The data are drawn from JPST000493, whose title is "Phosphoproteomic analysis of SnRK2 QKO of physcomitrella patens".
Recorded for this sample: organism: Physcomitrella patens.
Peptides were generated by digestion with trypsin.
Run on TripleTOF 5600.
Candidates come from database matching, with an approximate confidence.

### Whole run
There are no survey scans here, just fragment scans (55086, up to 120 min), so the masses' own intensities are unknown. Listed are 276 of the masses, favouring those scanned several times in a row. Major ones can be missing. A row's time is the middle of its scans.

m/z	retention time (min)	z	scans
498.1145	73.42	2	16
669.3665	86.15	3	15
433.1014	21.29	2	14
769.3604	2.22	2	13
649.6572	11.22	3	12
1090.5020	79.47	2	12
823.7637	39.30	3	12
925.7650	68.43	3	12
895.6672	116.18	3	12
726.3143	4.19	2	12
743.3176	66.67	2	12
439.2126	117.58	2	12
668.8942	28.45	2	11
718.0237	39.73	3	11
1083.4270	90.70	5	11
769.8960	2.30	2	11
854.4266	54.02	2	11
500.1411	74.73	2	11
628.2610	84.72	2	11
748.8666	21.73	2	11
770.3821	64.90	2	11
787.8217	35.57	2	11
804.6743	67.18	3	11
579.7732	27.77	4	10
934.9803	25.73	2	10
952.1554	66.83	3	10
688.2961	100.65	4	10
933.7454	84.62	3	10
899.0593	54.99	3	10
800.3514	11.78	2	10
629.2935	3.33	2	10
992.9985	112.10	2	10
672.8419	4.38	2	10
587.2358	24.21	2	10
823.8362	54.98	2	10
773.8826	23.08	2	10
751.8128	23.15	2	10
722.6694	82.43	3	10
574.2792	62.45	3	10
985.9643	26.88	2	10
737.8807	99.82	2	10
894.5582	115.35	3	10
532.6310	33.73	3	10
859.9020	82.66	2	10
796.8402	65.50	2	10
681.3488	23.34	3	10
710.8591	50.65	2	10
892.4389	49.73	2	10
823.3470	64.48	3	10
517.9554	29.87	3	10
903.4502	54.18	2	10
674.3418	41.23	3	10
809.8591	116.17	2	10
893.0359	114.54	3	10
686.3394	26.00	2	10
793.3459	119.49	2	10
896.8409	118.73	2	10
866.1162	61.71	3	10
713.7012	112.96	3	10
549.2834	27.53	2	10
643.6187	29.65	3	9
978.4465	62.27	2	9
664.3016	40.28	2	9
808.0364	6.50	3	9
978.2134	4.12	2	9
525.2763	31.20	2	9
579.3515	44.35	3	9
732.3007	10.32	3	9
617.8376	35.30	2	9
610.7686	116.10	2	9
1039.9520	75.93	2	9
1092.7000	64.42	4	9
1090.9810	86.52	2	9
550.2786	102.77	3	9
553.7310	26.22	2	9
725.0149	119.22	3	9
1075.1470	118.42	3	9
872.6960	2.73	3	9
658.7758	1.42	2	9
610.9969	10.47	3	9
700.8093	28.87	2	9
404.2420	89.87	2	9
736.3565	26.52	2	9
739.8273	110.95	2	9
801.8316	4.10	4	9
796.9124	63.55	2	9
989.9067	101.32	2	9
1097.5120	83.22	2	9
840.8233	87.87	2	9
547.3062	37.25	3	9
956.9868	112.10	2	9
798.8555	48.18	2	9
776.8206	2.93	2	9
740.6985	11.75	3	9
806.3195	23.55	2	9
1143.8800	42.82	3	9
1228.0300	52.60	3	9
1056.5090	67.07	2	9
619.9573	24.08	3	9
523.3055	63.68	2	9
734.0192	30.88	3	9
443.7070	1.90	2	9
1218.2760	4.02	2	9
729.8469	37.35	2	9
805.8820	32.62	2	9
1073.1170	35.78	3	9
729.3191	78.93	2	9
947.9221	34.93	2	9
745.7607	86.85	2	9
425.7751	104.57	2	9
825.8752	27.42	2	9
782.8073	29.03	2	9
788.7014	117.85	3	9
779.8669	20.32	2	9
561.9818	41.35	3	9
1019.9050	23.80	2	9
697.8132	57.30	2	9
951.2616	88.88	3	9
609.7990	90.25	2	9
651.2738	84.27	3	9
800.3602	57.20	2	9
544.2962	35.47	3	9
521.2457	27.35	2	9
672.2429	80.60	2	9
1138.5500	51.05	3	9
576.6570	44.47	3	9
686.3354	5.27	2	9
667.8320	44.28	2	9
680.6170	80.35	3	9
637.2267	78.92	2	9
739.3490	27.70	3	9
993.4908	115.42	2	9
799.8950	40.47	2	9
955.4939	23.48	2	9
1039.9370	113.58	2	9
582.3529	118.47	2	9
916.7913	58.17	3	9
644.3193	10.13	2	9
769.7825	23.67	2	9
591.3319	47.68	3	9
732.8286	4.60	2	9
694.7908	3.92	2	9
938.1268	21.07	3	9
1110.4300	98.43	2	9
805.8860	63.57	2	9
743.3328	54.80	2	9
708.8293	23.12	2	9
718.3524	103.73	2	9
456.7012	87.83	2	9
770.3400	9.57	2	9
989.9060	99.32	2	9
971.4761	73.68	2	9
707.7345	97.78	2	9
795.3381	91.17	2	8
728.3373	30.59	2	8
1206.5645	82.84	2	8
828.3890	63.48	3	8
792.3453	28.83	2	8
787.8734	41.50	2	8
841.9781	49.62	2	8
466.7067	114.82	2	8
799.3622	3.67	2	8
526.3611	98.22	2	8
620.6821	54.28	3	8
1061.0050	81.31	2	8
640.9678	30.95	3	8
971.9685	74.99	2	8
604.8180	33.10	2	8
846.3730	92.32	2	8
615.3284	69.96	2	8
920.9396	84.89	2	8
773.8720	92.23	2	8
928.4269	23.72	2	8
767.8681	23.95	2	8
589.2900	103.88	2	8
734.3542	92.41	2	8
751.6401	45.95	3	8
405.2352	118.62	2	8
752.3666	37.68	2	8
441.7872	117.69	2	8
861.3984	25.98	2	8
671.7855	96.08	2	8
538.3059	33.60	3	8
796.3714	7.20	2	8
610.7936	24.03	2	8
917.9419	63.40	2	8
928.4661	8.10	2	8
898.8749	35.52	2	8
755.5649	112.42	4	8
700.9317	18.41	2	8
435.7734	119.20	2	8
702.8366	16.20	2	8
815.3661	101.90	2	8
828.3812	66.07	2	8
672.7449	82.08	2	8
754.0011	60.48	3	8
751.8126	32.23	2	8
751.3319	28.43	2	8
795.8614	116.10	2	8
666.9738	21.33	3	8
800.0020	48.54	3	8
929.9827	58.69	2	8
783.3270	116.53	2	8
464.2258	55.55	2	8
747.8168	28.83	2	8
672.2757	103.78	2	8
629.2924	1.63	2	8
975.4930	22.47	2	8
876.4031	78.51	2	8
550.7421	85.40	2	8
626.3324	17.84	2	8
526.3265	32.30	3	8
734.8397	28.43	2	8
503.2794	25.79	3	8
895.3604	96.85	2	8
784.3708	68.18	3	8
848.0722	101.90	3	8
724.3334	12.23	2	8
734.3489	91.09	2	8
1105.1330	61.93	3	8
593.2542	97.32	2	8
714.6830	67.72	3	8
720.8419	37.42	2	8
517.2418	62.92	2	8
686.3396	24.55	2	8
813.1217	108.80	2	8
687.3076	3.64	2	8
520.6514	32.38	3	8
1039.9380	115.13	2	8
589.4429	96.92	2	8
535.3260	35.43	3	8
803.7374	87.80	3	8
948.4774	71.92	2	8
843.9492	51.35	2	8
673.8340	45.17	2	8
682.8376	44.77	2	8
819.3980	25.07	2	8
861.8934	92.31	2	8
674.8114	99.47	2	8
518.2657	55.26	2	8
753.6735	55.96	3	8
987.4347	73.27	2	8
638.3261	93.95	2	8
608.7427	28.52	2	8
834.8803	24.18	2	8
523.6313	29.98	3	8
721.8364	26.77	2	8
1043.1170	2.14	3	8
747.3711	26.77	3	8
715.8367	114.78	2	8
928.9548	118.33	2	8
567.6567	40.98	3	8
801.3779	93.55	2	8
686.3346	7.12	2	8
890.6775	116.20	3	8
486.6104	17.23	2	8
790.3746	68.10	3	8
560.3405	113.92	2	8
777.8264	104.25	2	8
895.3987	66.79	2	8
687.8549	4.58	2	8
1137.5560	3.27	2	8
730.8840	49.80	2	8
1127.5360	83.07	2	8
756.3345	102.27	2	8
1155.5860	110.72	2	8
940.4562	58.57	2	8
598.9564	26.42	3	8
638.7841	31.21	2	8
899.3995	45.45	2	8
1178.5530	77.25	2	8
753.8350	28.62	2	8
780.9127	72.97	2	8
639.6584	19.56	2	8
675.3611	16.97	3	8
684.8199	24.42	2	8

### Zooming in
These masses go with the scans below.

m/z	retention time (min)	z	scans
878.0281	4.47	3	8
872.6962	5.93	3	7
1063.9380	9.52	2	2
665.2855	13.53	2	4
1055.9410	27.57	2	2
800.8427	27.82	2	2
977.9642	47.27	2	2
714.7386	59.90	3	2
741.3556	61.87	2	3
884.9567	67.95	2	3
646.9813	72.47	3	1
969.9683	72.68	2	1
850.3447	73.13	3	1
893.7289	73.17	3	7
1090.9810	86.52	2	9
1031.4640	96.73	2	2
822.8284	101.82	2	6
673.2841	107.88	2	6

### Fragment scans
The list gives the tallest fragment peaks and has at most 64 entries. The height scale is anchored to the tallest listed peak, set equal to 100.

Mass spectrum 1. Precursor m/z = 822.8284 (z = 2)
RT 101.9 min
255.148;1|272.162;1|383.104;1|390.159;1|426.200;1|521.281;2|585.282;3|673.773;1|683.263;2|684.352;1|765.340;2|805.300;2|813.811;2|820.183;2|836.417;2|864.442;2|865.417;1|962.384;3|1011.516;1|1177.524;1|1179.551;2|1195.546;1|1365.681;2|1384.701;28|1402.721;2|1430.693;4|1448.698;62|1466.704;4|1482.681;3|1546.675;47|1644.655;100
Fragment annotation: 683.263 y5, 962.384 b8, 255.148 y2-NH3, 585.282 y5-H3PO4, 1179.551 y10-H3PO4, 673.773 y11-H3PO4++, 813.811 precursor-H2O++, 1644.655 precursor
Call: SLS(ph)SSTRYPS(ph)M(ox)PR
P(correct): 50%
Could also be: S(ph)LSSSTRYPS(ph)M(ox)PR (25%); SLSS(ph)STRYPS(ph)M(ox)PR (5%); anything else (20%)

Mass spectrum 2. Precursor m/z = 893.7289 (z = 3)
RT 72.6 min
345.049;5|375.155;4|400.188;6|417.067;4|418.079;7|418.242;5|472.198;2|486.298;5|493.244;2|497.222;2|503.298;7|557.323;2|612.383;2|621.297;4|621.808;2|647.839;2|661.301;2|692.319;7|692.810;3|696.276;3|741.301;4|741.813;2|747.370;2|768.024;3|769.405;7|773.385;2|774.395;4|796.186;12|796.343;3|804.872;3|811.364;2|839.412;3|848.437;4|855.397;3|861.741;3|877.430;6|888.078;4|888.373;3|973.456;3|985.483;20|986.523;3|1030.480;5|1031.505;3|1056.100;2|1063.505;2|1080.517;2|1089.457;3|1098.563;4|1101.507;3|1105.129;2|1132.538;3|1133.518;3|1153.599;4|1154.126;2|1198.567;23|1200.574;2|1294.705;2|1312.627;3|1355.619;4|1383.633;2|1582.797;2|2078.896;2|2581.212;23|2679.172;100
Fragment annotation: 503.298 y4, 747.370 y6 +ED, 973.456 y8 +PE, 1030.480 y9 +G, 1101.507 y10 +A, 1198.567 y11 +P, 1312.627 y12 +N, 400.188 b4, 661.301 b7 +GGF, 774.395 b8 +I, 1063.505 b11 +MSA, 741.301 b14++ +S(ph)HN, 1132.538 b12-H3PO4, 1383.633 b14-H3PO4, 692.319 b14-H3PO4++, 804.872 b17-H3PO4++, 2078.896 b21-H3PO4, 2679.172 precursor
Call: RGADGGFIMSAS(ph)HNPAGPEEDWGIK
P(correct): 85%
Could also be: RGADGGFIMS(ph)ASHNPAGPEEDWGIK (10%)

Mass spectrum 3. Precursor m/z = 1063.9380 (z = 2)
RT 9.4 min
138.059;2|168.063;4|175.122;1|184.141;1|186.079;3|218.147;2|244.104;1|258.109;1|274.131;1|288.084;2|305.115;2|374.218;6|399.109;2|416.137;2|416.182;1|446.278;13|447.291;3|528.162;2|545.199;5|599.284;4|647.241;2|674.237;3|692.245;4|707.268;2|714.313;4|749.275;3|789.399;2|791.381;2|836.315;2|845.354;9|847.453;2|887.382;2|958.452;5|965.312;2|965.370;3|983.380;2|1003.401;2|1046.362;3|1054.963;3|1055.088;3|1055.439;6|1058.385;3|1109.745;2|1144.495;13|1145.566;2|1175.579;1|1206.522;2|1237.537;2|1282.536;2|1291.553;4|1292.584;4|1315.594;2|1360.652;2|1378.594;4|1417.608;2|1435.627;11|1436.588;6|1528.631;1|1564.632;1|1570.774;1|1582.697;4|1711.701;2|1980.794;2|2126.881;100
Fragment annotation: 218.147 y2 +AK, 599.284 y5 +M(ox)YA, 714.313 y6 +D, 845.354 y7 +M, 958.452 y8 +I, 1144.495 y10 +GE, 1291.553 y11 +F, 1378.594 y12 +S, 1435.627 y13 +G, 1582.697 y14 +F, 1711.701 y15 +E, 288.084 b3 +DGD, 416.137 b4 +Q, 692.245 b6 +EF, 749.275 b7 +G, 836.315 b8 +S, 983.380 b9 +F, 1282.536 b12 +GEI, 1980.794 b18, 1417.608 y13-H2O, 399.109 b4-NH3, 528.162 b5-NH3, 674.237 b6-H2O, 965.370 b9-H2O, 1055.439 precursor-NH3++, 2126.881 precursor
Call: DGDQEFGSFGEIMDM(ox)YAAK
P(correct): 99%
Could also be: nothing close

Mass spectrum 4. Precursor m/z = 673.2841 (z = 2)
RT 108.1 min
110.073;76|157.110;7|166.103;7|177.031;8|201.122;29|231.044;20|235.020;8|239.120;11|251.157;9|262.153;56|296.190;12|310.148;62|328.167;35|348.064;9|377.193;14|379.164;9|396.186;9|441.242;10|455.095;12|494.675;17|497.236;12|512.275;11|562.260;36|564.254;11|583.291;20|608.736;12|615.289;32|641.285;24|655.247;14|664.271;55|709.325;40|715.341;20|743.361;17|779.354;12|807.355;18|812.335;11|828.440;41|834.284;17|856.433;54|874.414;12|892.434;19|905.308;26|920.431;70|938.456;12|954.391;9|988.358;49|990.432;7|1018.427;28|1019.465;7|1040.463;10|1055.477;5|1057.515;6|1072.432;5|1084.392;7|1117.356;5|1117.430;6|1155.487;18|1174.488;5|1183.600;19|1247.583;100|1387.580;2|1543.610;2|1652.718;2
Fragment annotation: 328.167 y3 +HTA, 441.242 y4 +L, 512.275 y5 +A, 834.284 b6, 905.308 b7 +A, 1018.427 b8 +L, 1155.487 b9 +H, 310.148 y3-H2O, 807.355 b7-H3PO4, 920.431 b8-H3PO4, 641.285 precursor-CH4SO++, 664.271 precursor-H2O++, 110.073 imm. H
Call: RM(ox)S(ph)SFEALHTA
P(correct): 25%
Could also be: RM(ox)SS(ph)FEALHTA (15%); anything else (60%)

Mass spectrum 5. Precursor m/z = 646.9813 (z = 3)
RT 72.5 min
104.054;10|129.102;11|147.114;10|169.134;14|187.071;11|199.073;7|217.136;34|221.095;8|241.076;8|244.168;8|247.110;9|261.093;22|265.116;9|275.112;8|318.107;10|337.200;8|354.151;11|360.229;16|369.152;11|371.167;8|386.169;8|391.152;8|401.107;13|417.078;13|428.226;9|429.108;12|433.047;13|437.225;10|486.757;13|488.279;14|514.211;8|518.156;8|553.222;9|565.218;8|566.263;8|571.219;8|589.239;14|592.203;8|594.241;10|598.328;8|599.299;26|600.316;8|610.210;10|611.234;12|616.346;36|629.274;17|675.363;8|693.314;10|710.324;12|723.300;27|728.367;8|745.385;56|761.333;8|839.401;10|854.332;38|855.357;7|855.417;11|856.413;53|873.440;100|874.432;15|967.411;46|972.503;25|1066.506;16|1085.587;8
Fragment annotation: 147.114 y1 +K, 360.229 y3 +NV, 488.279 y4 +Q, 616.346 y5 +Q, 745.385 y6 +E, 873.440 y7 +Q, 437.225 y7++, 972.503 y8 +V, 486.757 y8++, 1085.587 y9 +L, 723.300 b6, 854.332 b7 +M, 967.411 b8 +L, 1066.506 b9 +V, 129.102 y1-H2O, 728.367 y6-NH3, 855.417 y7-H2O, 856.413 y7-NH3, 428.226 y7-H2O++, 600.316 y10-NH3++, 839.401 y14-NH3++, 217.136 a2, 187.071 GE internal, 371.167 QQN internal, 386.169 QEQ internal, 104.054 imm. M
Call: LMEYGEMLVQEQQNVK
P(correct): 99%
Could also be: nothing close

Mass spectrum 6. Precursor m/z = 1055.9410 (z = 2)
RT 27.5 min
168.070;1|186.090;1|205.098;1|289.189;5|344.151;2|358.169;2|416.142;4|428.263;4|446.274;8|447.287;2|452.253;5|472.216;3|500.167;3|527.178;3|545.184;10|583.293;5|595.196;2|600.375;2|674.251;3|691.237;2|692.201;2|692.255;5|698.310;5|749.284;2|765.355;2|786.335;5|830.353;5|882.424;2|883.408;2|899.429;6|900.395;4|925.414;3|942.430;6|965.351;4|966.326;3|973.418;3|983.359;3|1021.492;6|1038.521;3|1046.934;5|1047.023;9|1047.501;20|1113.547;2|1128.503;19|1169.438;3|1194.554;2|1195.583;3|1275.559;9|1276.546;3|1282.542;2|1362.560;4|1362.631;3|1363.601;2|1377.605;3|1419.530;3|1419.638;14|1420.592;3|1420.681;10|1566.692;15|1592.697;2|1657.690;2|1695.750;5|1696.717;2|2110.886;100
Against scan 3, the neutral mass is about 15.99 Da lighter. The peaks in common include that scan's b4, b6, b7, b9 and b12. Shifted by that mass: scan 3's y5 to 583.293, y6 to 698.310, y10 to 1128.503, y11 to 1275.559, y13 to 1419.638.
Fragment annotation: 289.189 y3 +AAK, 452.253 y4 +Y, 583.293 y5 +M, 698.310 y6 +D, 942.430 y8 +IM, 1128.503 y10 +GE, 1275.559 y11 +F, 1362.631 y12 +S, 1419.638 y13 +G, 1566.692 y14 +F, 1695.750 y15 +E, 416.142 b4, 545.184 b5 +E, 692.255 b6 +F, 749.284 b7 +G, 983.359 b9 +SF, 1169.438 b11 +GE, 1282.542 b12 +I, 925.414 y8-NH3, 527.178 b5-H2O, 674.251 b6-H2O, 965.351 b9-H2O, 1046.934 precursor-H2O++, 2110.886 precursor
Call: DGDQEFGSFGEIMDMYAAK
P(correct): 99%
Could also be: nothing close

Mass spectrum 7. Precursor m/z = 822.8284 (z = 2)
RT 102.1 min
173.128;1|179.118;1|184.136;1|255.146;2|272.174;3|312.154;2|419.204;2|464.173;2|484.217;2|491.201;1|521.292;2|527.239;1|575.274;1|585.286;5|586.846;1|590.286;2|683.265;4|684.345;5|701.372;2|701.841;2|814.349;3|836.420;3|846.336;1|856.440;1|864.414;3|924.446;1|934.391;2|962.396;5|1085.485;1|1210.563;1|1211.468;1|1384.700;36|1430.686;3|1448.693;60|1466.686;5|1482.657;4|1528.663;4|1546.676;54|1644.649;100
Fragment annotation: 272.174 y2 +PR, 419.204 y3 +M(ox), 683.265 y5 +PS(ph), 846.336 y6 +Y, 962.396 b8, 255.146 y2-NH3, 585.286 y5-H3PO4, 1085.485 y8-H2O, 590.286 y10-H3PO4++, 701.372 b7-H3PO4, 864.414 b8-H3PO4
Call: S(ph)LSSSTRYPS(ph)M(ox)PR
P(correct): 65%
Could also be: SLS(ph)SSTRYPS(ph)M(ox)PR (20%)

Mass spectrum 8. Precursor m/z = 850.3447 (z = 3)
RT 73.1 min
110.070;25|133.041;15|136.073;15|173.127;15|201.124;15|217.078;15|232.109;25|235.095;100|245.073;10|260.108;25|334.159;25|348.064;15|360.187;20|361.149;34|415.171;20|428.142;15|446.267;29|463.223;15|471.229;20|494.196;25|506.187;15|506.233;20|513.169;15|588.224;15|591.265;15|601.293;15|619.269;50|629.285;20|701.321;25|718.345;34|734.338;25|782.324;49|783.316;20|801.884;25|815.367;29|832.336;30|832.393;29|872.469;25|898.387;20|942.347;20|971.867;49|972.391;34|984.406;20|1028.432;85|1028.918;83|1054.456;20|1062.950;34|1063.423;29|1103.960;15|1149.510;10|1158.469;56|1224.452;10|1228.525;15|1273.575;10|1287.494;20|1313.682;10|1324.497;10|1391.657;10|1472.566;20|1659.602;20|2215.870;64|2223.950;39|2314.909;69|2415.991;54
Fragment annotation: 235.095 y2 +TD, 334.159 y3 +V, 494.196 y4 +C(cam), 506.187 b4, 619.269 b5 +L, 782.324 b6 +Y, 942.347 b7 +C(cam), 1287.494 b10 +TDE, 1472.566 b12 +NA, 971.867 b16++, 1028.432 b17++ +I, 2215.870 b18 +C(cam), 2314.909 b19 +V, 2415.991 b20 +T, 217.078 y2-H2O, 110.070 imm. H, 136.073 imm. Y
Call: (pyro)-QHPC(cam)LYC(cam)TDENADAHFIC(cam)VTD
P(correct): 99%
Could also be: nothing close

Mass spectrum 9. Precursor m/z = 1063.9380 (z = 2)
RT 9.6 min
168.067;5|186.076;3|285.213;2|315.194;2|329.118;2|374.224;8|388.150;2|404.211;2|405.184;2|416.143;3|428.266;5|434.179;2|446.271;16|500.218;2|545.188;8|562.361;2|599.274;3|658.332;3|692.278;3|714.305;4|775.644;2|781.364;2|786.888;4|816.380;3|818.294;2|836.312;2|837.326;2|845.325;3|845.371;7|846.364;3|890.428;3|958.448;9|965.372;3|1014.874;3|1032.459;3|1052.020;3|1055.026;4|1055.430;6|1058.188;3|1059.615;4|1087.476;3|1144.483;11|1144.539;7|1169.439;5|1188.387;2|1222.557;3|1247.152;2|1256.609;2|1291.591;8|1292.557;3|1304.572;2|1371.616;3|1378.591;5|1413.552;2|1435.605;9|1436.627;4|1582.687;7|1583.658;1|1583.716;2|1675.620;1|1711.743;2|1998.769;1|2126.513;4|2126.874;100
Same precursor as scan 3 and at about the same time. The peaks in common include that scan's b8, y5, y6, y8, y10, y12, y13 and y14.
Fragment annotation: 599.274 y5, 714.305 y6 +D, 958.448 y8 +IM, 1087.476 y9 +E, 1144.483 y10 +G, 1291.591 y11 +F, 1378.591 y12 +S, 1435.605 y13 +G, 1582.687 y14 +F, 1711.743 y15 +E, 416.143 b4, 545.188 b5 +E, 836.312 b8 +FGS, 1169.439 b11 +FGE, 1413.552 b13 +IM, 1675.620 b15 +DM(ox), 1371.616 y13-CH4SO, 818.294 b8-H2O, 965.372 b9-H2O, 1055.430 precursor-NH3++, 2126.874 precursor
Call: DGDQEFGSFGEIMDM(ox)YAAK
P(correct): 98%
Could also be: nothing close

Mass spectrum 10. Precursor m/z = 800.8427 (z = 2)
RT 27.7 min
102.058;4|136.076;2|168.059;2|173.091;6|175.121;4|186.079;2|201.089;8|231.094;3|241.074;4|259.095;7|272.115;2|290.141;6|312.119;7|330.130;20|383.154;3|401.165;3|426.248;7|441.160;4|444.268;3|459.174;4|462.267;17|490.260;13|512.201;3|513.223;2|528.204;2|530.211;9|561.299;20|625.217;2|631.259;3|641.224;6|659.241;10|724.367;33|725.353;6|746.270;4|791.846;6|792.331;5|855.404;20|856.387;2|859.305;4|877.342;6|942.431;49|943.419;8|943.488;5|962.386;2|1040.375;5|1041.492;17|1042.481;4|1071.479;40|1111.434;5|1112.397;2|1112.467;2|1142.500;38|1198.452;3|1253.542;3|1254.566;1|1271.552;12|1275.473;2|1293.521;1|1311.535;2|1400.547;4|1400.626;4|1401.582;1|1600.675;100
Fragment annotation: 175.121 y1 +R, 290.141 y2 +D, 490.260 y4 +SI, 561.299 y5 +A, 724.367 y6 +Y, 855.404 y7 +M, 942.431 y8 +S, 1071.479 y9 +E, 1142.500 y10 +A, 1271.552 y11 +E, 1400.626 y12 +E, 201.089 b2 +AE, 330.130 b3 +E, 459.174 b4 +E, 530.211 b5 +A, 659.241 b6 +E, 746.270 b7 +S, 1040.375 b9 +MY, 1111.434 b10 +A, 1198.452 b11 +S, 1311.535 b12 +I, 1253.542 y11-H2O, 312.119 b3-H2O, 441.160 b4-H2O, 512.201 b5-H2O, 859.305 b8-H2O, 1293.521 b12-H2O, 173.091 a2, 631.259 a6, 791.846 precursor-H2O++, 792.331 precursor-NH3++, 1600.675 precursor, 136.076 imm. Y
Call: AEEEAESMYASIDR
P(correct): 99%
Could also be: nothing close

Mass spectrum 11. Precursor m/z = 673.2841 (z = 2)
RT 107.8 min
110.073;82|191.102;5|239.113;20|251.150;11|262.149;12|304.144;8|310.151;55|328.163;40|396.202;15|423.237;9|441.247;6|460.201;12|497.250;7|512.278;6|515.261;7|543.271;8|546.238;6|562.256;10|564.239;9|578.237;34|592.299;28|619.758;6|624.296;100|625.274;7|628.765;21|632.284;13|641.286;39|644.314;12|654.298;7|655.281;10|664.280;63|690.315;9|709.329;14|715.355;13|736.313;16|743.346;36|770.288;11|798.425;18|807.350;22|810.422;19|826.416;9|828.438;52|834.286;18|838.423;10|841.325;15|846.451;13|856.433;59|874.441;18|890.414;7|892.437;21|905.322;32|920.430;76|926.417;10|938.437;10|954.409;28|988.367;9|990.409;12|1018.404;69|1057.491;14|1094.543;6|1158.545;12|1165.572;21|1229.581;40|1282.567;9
Fragment annotation: 191.102 y2 +TA, 328.163 y3 +H, 441.247 y4 +L, 512.278 y5 +A, 304.144 b2 +RM(ox), 834.286 b6, 905.322 b7 +A, 1018.404 b8 +L, 578.237 b9++ +H, 628.765 b10++ +T, 310.151 y3-H2O, 423.237 y4-H2O, 460.201 b4-H3PO4, 736.313 b6-H3PO4, 770.288 b6-CH4SO, 807.350 b7-H3PO4, 841.325 b7-CH4SO, 920.430 b8-H3PO4, 954.409 b8-CH4SO, 1057.491 b9-H3PO4, 1158.545 b10-H3PO4, 619.758 b10-H2O++, 990.409 a8, 624.296 precursor-H3PO4++, 641.286 precursor-CH4SO++, 664.280 precursor-H2O++, 239.113 HT internal, 251.150 LH internal, 110.073 imm. H
Call: RM(ox)S(ph)SFEALHTA
P(correct): 55%
Could also be: RM(ox)SS(ph)FEALHTA (45%)

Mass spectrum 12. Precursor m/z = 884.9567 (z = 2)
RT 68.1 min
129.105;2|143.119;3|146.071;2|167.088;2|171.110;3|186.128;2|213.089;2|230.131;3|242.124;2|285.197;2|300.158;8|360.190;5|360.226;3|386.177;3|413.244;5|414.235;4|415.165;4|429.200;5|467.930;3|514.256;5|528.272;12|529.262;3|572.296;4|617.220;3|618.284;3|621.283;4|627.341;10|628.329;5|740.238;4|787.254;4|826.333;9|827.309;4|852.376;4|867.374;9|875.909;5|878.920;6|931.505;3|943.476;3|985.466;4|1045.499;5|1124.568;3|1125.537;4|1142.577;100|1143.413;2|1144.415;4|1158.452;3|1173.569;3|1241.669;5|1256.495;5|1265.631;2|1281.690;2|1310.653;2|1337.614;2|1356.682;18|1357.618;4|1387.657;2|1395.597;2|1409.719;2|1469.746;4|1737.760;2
Fragment annotation: 618.284 y5, 1142.577 y10, 1241.669 y11 +V, 1356.682 y12 +D, 1469.746 y13 +I, 171.110 b2 +VA, 300.158 b3 +E, 413.244 b4 +I, 528.272 b5 +D, 627.341 b6 +V, 1409.719 b13, 514.256 y9-H2O++, 1124.568 y10-H2O, 1125.537 y10-NH3, 143.119 a2, 429.200 AEID internal
Call: VAEIDVPNSLLEEQGR
P(correct): 90%
Could also be: nothing close

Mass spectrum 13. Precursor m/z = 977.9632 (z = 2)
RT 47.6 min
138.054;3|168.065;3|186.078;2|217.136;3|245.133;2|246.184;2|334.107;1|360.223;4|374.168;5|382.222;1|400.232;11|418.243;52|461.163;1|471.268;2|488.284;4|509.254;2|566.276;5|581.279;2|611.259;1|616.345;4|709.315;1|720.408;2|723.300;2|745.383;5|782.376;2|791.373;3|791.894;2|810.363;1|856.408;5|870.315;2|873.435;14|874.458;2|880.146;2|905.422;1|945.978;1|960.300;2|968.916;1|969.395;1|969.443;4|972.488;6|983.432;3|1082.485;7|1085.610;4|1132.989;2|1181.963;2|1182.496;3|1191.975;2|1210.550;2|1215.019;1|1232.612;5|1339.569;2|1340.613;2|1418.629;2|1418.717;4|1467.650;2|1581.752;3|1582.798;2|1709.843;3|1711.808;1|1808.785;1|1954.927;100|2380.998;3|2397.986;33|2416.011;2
Compared with scan 5, this peptide measures about 15.99 Da heavier. Shared peaks include that scan's b6, y3, y4, y5, y6, y7 and y9. Shifted by that mass: scan 5's b9 to 1082.485.
Fragment annotation: 246.184 y2 +VK, 360.223 y3 +N, 488.284 y4 +Q, 616.345 y5 +Q, 745.383 y6 +E, 873.435 y7 +Q, 1085.610 y9 +LV, 1232.612 y10 +M(ox), 1418.717 y12 +GE, 1581.752 y13 +Y, 791.373 y13++, 245.133 b2 +LM, 374.168 b3 +E, 723.300 b6 +YGE, 983.432 b8 +M(ox)L, 1082.485 b9 +V, 1210.550 b10 +Q, 1339.569 b11 +E, 1467.650 b12 +Q, 1808.785 b15 +QNV, 856.408 y7-NH3, 782.376 y13-H2O++, 217.136 a2, 969.443 precursor-NH3++, 1954.927 precursor, 334.107 GEM(ox) internal
Call: LMEYGEM(ox)LVQEQQNVK
P(correct): 99%
Could also be: nothing close

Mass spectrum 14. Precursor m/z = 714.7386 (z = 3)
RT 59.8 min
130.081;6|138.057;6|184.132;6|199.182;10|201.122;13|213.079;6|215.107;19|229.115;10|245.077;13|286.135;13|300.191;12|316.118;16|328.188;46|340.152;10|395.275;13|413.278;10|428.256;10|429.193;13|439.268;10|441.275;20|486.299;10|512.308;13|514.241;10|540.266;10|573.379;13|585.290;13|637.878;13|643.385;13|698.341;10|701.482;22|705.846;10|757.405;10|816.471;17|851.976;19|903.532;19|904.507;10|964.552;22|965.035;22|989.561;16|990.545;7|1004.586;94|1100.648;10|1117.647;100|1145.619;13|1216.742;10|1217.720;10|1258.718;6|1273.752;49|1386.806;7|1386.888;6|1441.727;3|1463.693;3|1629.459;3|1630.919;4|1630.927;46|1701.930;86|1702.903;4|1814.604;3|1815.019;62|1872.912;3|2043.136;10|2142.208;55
Fragment annotation: 903.532 y8, 1004.586 y9 +T, 1117.647 y10 +I, 1216.742 y11 +V, 1273.752 y12 +G, 1386.806 y13 +L, 1630.919 y15 +ED, 1701.930 y16 +A, 1815.019 y17 +I, 964.552 y18++ +I, 2043.136 y19 +D, 328.188 b3 +VDI, 441.275 b4 +I, 512.308 b5 +A, 1441.727 b14, 486.299 y4-NH3, 1100.648 y10-NH3, 989.561 b19-H2O++, 300.191 a3, 413.278 a4, 2142.208 precursor, 201.122 SL internal, 245.077 ED internal
Call: VDIIAEDLGVITSDVVSLRK
P(correct): 99%
Could also be: nothing close

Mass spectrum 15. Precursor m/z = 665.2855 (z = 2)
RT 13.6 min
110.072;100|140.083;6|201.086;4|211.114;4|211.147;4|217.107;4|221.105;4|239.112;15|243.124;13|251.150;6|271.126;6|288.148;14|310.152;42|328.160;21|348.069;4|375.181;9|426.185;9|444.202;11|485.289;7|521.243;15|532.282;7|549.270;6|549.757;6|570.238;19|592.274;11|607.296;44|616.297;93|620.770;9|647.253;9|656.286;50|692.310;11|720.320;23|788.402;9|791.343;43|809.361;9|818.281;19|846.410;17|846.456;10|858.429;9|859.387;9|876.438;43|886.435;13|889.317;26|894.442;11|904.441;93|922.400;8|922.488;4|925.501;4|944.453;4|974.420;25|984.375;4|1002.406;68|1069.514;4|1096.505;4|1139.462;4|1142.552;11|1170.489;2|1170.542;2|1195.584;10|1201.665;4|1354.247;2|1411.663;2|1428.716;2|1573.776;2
Fragment annotation: 328.160 y3 +HTA, 788.402 y7, 288.148 b2 +RM, 375.181 b3 +S, 818.281 b6 +S(ph)FE, 889.317 b7 +A, 1002.406 b8 +L, 1139.462 b9 +H, 570.238 b9++, 620.770 b10++ +T, 310.152 y3-H2O, 944.453 y9-H3PO4, 271.126 b2-NH3, 444.202 b4-H3PO4, 720.320 b6-H3PO4, 791.343 b7-H3PO4, 904.441 b8-H3PO4, 521.243 b9-H3PO4++, 1142.552 b10-H3PO4, 974.420 a8, 616.297 precursor-H3PO4++, 656.286 precursor-H2O++, 201.086 EA internal, 221.105 HT-H2O internal, 239.112 HT internal, 251.150 LH internal, 110.072 imm. H
Call: RMSS(ph)FEALHTA
P(correct): 95%
Could also be: RMS(ph)SFEALHTA (5%)

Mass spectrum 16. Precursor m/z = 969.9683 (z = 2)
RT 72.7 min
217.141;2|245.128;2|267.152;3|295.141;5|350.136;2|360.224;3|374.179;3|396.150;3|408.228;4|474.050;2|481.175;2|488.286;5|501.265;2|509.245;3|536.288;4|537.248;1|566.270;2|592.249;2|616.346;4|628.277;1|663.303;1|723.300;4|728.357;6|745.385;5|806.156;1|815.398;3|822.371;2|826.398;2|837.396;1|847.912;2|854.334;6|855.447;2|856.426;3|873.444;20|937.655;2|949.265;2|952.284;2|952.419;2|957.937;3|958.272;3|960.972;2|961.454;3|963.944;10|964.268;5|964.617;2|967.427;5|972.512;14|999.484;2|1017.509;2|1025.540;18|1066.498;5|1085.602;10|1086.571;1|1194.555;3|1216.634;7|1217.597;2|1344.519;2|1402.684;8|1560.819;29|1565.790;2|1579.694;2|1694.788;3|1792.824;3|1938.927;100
Same neutral mass as scan 5, in a different charge state and at about the same time. Shared peaks include that scan's b9, y3, y4, y5, y6, y7, y8 and y9.
Fragment annotation: 360.224 y3 +NVK, 488.286 y4 +Q, 616.346 y5 +Q, 745.385 y6 +E, 873.444 y7 +Q, 972.512 y8 +V, 1085.602 y9 +L, 1216.634 y10 +M, 1402.684 y12 +GE, 1565.790 y13 +Y, 1694.788 y14 +E, 847.912 y14++, 245.128 b2 +LM, 374.179 b3 +E, 537.248 b4 +Y, 723.300 b6 +GE, 854.334 b7 +M, 967.427 b8 +L, 1066.498 b9 +V, 1194.555 b10 +Q, 1579.694 b13 +EQQ, 1792.824 b15 +NV, 728.357 y6-NH3, 855.447 y7-H2O, 856.426 y7-NH3, 217.141 a2, 509.245 a4, 960.972 precursor-H2O++, 961.454 precursor-NH3++, 1938.927 precursor, 350.136 EYG internal, 481.175 MEYG internal
Call: LMEYGEMLVQEQQNVK
P(correct): 99%
Could also be: nothing close

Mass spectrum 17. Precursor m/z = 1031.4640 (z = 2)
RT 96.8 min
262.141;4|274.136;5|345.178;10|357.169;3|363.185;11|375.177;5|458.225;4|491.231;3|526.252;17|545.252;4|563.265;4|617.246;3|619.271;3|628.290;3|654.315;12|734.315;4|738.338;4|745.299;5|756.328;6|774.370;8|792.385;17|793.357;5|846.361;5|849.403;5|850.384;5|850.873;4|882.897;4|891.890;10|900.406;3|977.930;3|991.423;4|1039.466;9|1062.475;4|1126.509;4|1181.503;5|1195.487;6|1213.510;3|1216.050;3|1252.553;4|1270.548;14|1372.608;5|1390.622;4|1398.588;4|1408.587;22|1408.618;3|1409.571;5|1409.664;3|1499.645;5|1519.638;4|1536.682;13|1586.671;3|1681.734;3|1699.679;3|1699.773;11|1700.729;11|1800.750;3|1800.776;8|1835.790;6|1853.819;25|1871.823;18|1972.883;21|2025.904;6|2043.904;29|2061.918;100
Fragment annotation: 262.141 y3 +ATA, 363.185 y4 +T, 526.252 y5 +Y, 654.315 y6 +Q, 1039.466 y10, 1126.509 y11 +S, 1213.510 y12 +S, 1270.548 y13 +G, 1398.588 y14 +Q, 1499.645 y15 +T, 1586.671 y16 +S, 274.136 b3 +TAT, 563.265 b6 +TTS, 792.385 b8 +TQ, 849.403 b9 +G, 1195.487 b13, 1408.618 b15 +NV, 1536.682 b16 +Q, 1699.773 b17 +Y, 1800.776 b18 +T, 1871.823 b19 +A, 1972.883 b20 +T, 345.178 y4-H2O, 850.384 y8-NH3, 1252.553 y13-H2O, 458.225 b5-H2O, 545.252 b6-H2O, 774.370 b8-H2O, 1062.475 b12-H2O, 1390.622 b15-H2O, 1519.638 b16-NH3, 1681.734 b17-H2O, 1853.819 b19-H2O, 2061.918 precursor
Call: TATTTSTQGSSGDNVQYTATA
P(correct): 99%
Could also be: nothing close

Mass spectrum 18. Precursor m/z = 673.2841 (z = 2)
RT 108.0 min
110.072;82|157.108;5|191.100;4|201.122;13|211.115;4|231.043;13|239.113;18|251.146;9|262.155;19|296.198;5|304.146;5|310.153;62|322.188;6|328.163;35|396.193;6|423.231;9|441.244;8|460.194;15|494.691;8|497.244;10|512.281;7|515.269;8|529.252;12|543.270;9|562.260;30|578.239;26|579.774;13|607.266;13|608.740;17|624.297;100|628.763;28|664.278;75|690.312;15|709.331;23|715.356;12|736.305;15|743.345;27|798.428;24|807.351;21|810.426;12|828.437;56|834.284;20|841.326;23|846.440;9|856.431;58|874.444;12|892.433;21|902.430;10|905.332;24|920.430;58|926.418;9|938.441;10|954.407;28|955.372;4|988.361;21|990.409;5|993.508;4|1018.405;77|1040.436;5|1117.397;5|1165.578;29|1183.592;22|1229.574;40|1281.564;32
Relative to scan 15, this peptide measures about 16.00 Da heavier. Shared peaks include that scan's y3. Shifted by that mass, divided by the ion's charge: that scan's b2 to 304.146, b6 to 834.284, b7 to 905.332, b8 to 1018.405, b9++ to 578.239.
Fragment annotation: 191.100 y2 +TA, 328.163 y3 +H, 441.244 y4 +L, 512.281 y5 +A, 304.146 b2 +RM(ox), 834.284 b6, 905.332 b7 +A, 1018.405 b8 +L, 578.239 b9++ +H, 628.763 b10++ +T, 310.153 y3-H2O, 423.231 y4-H2O, 460.194 b4-H3PO4, 607.266 b5-H3PO4, 736.305 b6-H3PO4, 807.351 b7-H3PO4, 841.326 b7-CH4SO, 920.430 b8-H3PO4, 954.407 b8-CH4SO, 529.252 b9-H3PO4++, 579.774 b10-H3PO4++, 990.409 a8, 624.297 precursor-H3PO4++, 664.278 precursor-H2O++, 239.113 HT internal, 322.188 ALH internal, 110.072 imm. H
Call: RM(ox)S(ph)SFEALHTA
P(correct): 55%
Could also be: RM(ox)SS(ph)FEALHTA (45%)

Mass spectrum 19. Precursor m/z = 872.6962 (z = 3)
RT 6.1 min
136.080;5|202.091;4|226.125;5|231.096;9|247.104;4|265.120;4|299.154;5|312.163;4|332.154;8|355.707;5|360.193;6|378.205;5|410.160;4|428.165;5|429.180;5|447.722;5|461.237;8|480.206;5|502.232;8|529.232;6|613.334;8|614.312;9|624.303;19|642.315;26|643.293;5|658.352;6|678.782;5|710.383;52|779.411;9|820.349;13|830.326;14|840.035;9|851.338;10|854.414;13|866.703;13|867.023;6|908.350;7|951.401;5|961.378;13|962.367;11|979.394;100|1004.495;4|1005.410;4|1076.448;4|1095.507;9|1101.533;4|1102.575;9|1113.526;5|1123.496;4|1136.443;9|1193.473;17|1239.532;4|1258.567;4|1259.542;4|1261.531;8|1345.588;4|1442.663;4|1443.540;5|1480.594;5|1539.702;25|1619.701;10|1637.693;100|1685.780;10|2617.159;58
Fragment annotation: 613.334 y7, 710.383 y8 +P, 1136.443 y12, 1193.473 y13 +G, 678.782 y14++ +Y, 1637.693 y17 +PPS, 851.338 b9, 908.350 b10 +G, 979.394 b11 +A, 1076.448 b12 +P, 1480.594 b16, 779.411 y9-H3PO4, 447.722 y10-H3PO4++, 1095.507 y13-H3PO4, 1258.567 y14-H3PO4, 1345.588 y15-H3PO4, 1442.663 y16-H3PO4, 1539.702 y17-H3PO4, 1619.701 y17-H2O, 961.378 b11-H2O, 962.367 b11-NH3, 951.401 a11, 840.035 precursor-H3PO4+++, 866.703 precursor-H2O+++, 867.023 precursor-NH3+++, 502.232 PPSYG internal
Call: MYQGGAGGEGAPPSYGGSDS(ph)PPSGAGPK
P(correct): 85%
Could also be: anything else (15%)

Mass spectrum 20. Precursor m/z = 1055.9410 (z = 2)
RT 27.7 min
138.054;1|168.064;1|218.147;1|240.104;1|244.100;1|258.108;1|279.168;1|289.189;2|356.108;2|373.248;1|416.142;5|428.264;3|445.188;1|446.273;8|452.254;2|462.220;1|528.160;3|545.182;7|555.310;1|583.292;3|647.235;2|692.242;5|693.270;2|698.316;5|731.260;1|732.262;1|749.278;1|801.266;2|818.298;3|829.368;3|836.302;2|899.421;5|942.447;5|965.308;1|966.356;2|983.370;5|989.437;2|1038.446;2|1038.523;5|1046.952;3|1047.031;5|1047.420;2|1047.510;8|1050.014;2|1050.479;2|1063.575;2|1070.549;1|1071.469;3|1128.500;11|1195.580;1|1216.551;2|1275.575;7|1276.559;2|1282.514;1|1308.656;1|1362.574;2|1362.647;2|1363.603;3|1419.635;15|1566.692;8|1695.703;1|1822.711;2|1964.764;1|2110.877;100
Same precursor as scan 6 and at about the same time. Shared peaks include scan 6's y4, y5, y6, y8, y10, y11, y13 and y14.
Fragment annotation: 218.147 y2 +AK, 289.189 y3 +A, 452.254 y4 +Y, 583.292 y5 +M, 698.316 y6 +D, 829.368 y7 +M, 942.447 y8 +I, 1071.469 y9 +E, 1128.500 y10 +G, 1275.575 y11 +F, 1419.635 y13 +GS, 1566.692 y14 +F, 416.142 b4, 545.182 b5 +E, 692.242 b6 +F, 749.278 b7 +G, 836.302 b8 +S, 983.370 b9 +F, 1282.514 b12 +GEI, 1822.711 b16, 1964.764 b18 +AA, 989.437 y18-H2O++, 528.160 b5-NH3, 731.260 b7-H2O, 818.298 b8-H2O, 966.356 b9-NH3, 1046.952 precursor-H2O++, 1047.420 precursor-NH3++, 2110.877 precursor
Call: DGDQEFGSFGEIMDMYAAK
P(correct): 99%
Could also be: nothing close

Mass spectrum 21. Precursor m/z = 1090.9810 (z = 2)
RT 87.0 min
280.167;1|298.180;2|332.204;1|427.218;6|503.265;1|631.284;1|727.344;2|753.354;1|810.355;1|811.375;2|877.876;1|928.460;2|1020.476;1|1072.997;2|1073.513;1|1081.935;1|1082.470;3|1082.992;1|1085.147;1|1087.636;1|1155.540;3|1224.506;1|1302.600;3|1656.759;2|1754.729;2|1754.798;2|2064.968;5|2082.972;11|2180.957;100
Fragment annotation: 503.265 y5, 753.354 y7 +SY, 1155.540 y11, 1302.600 y12 +F, 1754.729 y16, 877.876 y16++, 298.180 b3 +PSL, 427.218 b4 +E, 1224.506 b11, 1656.759 y16-H3PO4, 280.167 b3-H2O, 1082.470 precursor-NH3++, 2180.957 precursor
Call: PSLEPS(ph)TSFPTFGSYAGNNK
P(correct): 35%
Could also be: PSLEPSTS(ph)FPTFGSYAGNNK (35%); PSLEPST(ph)SFPTFGSYAGNNK (20%)

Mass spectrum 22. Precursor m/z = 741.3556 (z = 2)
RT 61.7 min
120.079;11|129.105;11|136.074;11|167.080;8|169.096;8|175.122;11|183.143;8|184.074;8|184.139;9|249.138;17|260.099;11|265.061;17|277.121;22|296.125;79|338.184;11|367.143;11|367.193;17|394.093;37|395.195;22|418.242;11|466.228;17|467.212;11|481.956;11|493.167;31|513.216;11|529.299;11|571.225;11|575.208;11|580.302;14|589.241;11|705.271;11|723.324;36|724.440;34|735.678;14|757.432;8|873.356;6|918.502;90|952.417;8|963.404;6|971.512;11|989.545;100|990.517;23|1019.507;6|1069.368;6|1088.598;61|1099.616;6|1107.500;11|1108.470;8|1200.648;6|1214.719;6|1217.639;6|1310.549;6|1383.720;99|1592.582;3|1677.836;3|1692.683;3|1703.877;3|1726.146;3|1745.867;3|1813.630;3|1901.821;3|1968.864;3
Fragment annotation: 175.122 y1 +R, 338.184 y2 +Y, 580.302 y4 +LE, 918.502 y7 +PLQ, 989.545 y8 +A, 1088.598 y9 +V, 1217.639 y10 +E, 265.061 b2 +S(ph)P, 493.167 b4 +EV, 971.512 y8-H2O, 1200.648 y10-NH3, 167.080 b2-H3PO4, 296.125 b3-H3PO4, 395.195 b4-H3PO4, 466.228 b5-H3PO4, 169.096 AP internal, 136.074 imm. Y
Call: S(ph)PEVAPLQLEYR
P(correct): 99%
Could also be: nothing close

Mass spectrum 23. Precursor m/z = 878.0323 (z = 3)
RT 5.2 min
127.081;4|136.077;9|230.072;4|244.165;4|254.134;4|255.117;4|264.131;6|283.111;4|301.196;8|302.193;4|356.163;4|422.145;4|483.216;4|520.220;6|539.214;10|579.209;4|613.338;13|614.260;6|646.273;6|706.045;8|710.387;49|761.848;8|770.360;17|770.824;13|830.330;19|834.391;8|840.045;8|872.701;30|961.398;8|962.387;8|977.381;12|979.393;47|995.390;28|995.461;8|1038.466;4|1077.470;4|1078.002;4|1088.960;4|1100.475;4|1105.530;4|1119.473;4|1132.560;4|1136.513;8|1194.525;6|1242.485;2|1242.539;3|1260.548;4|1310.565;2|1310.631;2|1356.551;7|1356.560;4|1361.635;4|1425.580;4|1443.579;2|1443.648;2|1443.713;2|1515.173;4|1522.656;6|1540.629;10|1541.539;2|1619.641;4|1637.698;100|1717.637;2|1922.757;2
Compared with scan 19, this peptide measures about 16.01 Da heavier. The peaks in common include scan 19's y7, y8 and y17. Shifted by that mass: that scan's b11 to 995.390.
Fragment annotation: 244.165 y2 +PK, 613.338 y7, 710.387 y8 +P, 1356.551 y14, 1443.579 y15 +S, 1540.629 y16 +P, 770.824 y16++, 1637.698 y17 +P, 995.390 b11, 1038.466 y12-H3PO4, 1425.580 y15-H2O, 770.360 y17-H3PO4++, 834.391 y19-H3PO4++, 1088.960 y25-NH3++, 422.145 b3-NH3, 977.381 b11-H2O, 283.111 a2, 136.077 imm. Y
Call: M(ox)YQGGAGGEGAPPSYGGSDS(ph)PPSGAGPK
P(correct): 60%
Could also be: M(ox)YQGGAGGEGAPPSYGGS(ph)DSPPSGAGPK (25%); anything else (15%)

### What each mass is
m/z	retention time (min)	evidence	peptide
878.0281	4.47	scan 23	M(ox)YQGGAGGEGAPPSYGGSDS(ph)PPSGAGPK (site uncertain)
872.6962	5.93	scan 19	MYQGGAGGEGAPPSYGGSDS(ph)PPSGAGPK
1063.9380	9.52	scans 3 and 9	DGDQEFGSFGEIMDM(ox)YAAK
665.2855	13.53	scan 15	RMSS(ph)FEALHTA (site uncertain)
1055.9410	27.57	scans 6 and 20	DGDQEFGSFGEIMDMYAAK
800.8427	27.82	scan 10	AEEEAESMYASIDR
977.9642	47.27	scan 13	LMEYGEM(ox)LVQEQQNVK
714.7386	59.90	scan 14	VDIIAEDLGVITSDVVSLRK
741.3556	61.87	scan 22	S(ph)PEVAPLQLEYR
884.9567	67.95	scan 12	VAEIDVPNSLLEEQGR
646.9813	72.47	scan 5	LMEYGEMLVQEQQNVK
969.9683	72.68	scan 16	LMEYGEMLVQEQQNVK
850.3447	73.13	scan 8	(pyro)-QHPC(cam)LYC(cam)TDENADAHFIC(cam)VTD
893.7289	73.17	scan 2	RGADGGFIMSAS(ph)HNPAGPEEDWGIK (site uncertain)
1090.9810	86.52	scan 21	PSLEPS(ph)TSFPTFGSYAGNNK (site uncertain)
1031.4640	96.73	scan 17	TATTTSTQGSSGDNVQYTATA
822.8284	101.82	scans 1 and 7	S(ph)LSSSTRYPS(ph)M(ox)PR (site uncertain)
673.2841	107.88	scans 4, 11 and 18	RM(ox)S(ph)SFEALHTA (site uncertain)